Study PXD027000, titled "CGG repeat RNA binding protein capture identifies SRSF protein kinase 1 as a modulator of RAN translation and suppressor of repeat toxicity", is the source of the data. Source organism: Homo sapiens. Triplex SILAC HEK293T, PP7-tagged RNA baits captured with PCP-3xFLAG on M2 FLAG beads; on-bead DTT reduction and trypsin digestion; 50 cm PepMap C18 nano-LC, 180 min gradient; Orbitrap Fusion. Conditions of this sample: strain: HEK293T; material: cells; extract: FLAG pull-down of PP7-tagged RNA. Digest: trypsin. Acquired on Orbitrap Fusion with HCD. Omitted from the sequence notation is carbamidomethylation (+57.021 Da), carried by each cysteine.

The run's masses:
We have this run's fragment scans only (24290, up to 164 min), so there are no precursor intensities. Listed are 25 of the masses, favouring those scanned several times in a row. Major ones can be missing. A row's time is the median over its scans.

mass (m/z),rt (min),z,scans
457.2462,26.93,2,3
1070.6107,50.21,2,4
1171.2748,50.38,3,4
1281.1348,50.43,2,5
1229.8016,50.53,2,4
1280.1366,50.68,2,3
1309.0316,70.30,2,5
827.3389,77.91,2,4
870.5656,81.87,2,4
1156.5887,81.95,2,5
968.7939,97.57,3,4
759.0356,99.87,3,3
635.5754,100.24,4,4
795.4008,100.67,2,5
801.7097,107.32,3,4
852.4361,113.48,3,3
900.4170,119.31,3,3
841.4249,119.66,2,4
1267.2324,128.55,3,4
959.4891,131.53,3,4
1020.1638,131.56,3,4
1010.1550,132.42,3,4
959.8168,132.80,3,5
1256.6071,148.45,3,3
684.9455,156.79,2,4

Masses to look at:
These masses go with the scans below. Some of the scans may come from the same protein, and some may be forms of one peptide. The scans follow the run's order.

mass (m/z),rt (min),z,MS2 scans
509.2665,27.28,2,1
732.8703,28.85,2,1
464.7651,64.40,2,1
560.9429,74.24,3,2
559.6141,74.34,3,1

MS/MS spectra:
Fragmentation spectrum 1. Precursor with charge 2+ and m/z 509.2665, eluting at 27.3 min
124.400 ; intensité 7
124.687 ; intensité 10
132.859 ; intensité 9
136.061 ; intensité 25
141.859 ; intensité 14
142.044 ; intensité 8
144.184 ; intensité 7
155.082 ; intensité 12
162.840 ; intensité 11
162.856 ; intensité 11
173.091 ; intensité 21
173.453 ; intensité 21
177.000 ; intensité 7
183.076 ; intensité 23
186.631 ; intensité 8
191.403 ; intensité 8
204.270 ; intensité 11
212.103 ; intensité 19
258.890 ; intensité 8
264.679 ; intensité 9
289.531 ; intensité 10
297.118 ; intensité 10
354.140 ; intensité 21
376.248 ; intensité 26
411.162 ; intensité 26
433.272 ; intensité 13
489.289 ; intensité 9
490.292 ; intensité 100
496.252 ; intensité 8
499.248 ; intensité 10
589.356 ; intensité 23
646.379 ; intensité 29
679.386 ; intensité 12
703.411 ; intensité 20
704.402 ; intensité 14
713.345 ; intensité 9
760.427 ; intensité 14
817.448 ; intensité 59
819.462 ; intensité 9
Assignments: {"376.248": "y4", "433.272": "y5", "490.292": "y6", "589.356": "y7", "646.379": "y8", "703.411": "y9", "760.427": "y10", "817.448": "y11", "183.076": "b2-H2O", "297.118": "b4-H2O", "354.140": "b5-H2O", "411.162": "b6-H2O", "173.091": "a2", "155.082": "internal-GP", "212.103": "internal-GGP"}
Possible identities:
* EAGGGGVGGPGAK(+4) - confident, 99%

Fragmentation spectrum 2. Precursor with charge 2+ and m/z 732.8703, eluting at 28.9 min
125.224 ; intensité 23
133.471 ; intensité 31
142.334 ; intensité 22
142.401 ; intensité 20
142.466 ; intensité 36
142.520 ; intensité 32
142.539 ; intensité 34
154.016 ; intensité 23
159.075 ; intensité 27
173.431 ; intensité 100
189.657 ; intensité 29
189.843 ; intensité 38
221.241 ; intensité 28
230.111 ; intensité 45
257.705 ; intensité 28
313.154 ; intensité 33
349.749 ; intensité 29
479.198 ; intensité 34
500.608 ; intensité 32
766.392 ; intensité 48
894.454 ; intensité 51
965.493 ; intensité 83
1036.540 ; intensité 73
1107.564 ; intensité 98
Assignments: {"766.392": "y8", "894.454": "y9", "965.493": "y10", "1036.540": "y11", "1107.564": "y12", "159.075": "b2", "230.111": "b3"}
Possible identities:
* SAAQAAAQTNSNAAGK(+4) - probable, 90%

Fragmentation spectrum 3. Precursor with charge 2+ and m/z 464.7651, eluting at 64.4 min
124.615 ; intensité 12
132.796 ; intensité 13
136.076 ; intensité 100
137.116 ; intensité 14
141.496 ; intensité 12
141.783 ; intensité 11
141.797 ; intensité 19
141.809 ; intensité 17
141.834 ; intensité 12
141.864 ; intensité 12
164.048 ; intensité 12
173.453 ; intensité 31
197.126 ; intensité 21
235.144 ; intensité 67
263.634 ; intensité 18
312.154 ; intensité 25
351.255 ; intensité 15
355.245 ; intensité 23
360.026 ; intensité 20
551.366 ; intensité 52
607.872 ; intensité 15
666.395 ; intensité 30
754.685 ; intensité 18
Assignments: {"355.245": "y3", "551.366": "y5", "666.395": "y6", "137.116": "y1-H2O", "235.144": "a2", "312.154": "internal-VDP", "136.076": "imm. Y"}
Possible identities:
* YVDPVISK(+8) - likely, 70%
* something else - unlikely, 30%

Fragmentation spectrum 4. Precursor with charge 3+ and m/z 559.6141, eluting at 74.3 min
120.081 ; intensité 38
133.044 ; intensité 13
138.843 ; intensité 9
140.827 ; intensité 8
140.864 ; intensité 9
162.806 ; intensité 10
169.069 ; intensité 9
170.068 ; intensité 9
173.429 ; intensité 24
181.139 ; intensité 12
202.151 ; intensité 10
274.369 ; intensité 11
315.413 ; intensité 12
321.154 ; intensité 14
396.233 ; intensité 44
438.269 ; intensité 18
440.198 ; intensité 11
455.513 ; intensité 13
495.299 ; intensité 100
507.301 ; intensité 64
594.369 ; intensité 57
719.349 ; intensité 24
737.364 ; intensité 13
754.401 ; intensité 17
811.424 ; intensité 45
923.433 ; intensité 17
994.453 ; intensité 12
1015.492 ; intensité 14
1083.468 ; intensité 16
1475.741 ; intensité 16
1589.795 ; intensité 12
Assignments: {"181.139": "y1", "396.233": "y3", "495.299": "y4", "594.369": "y5", "754.401": "y6", "811.424": "y7", "719.349": "b7", "923.433": "b9", "1083.468": "b10", "737.364": "y6-NH3", "120.081": "imm. F", "133.044": "imm. C(cam)"}
Possible identities:
* PGHLQEGFGCVVTNR(+6) - confident, 99%

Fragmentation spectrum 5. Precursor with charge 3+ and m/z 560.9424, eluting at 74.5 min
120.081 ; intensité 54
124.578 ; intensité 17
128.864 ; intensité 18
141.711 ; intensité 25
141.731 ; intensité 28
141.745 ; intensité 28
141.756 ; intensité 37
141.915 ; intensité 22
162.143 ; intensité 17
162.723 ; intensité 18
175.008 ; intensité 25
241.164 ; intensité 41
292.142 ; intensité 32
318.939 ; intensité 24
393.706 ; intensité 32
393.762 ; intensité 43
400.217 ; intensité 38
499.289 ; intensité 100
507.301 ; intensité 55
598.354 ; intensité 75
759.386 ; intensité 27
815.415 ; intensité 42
Against scan 4, the neutral mass is about 3.98 Da heavier. Shifted by that mass: scan 4's y3 to 400.217, y4 to 499.289, y5 to 598.354, y7 to 815.415.
Assignments: {"400.217": "y3", "499.289": "y4", "598.354": "y5", "815.415": "y7", "292.142": "b3", "120.081": "imm. F"}
Possible identities:
* PGHLQEGFGCVVTNR(+10) - probable, 90%

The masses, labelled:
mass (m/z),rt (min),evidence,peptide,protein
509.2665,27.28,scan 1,EAGGGGVGGPGAK(+4),SERBP1
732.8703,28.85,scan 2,SAAQAAAQTNSNAAGK(+4),SERBP1
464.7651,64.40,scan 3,YVDPVISK(+8) (uncertain),"MAP7, if the peptide is right"
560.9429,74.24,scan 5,PGHLQEGFGCVVTNR(+10),SERBP1
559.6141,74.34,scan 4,PGHLQEGFGCVVTNR(+6),SERBP1

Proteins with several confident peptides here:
- Scans 1, 2, 4 and 5: 3 peptides of SERPINE1 mRNA-binding protein 1 (SERBP1, Q8NC51). These scans cover residues 2-16 and 40-68 of its 408 residues.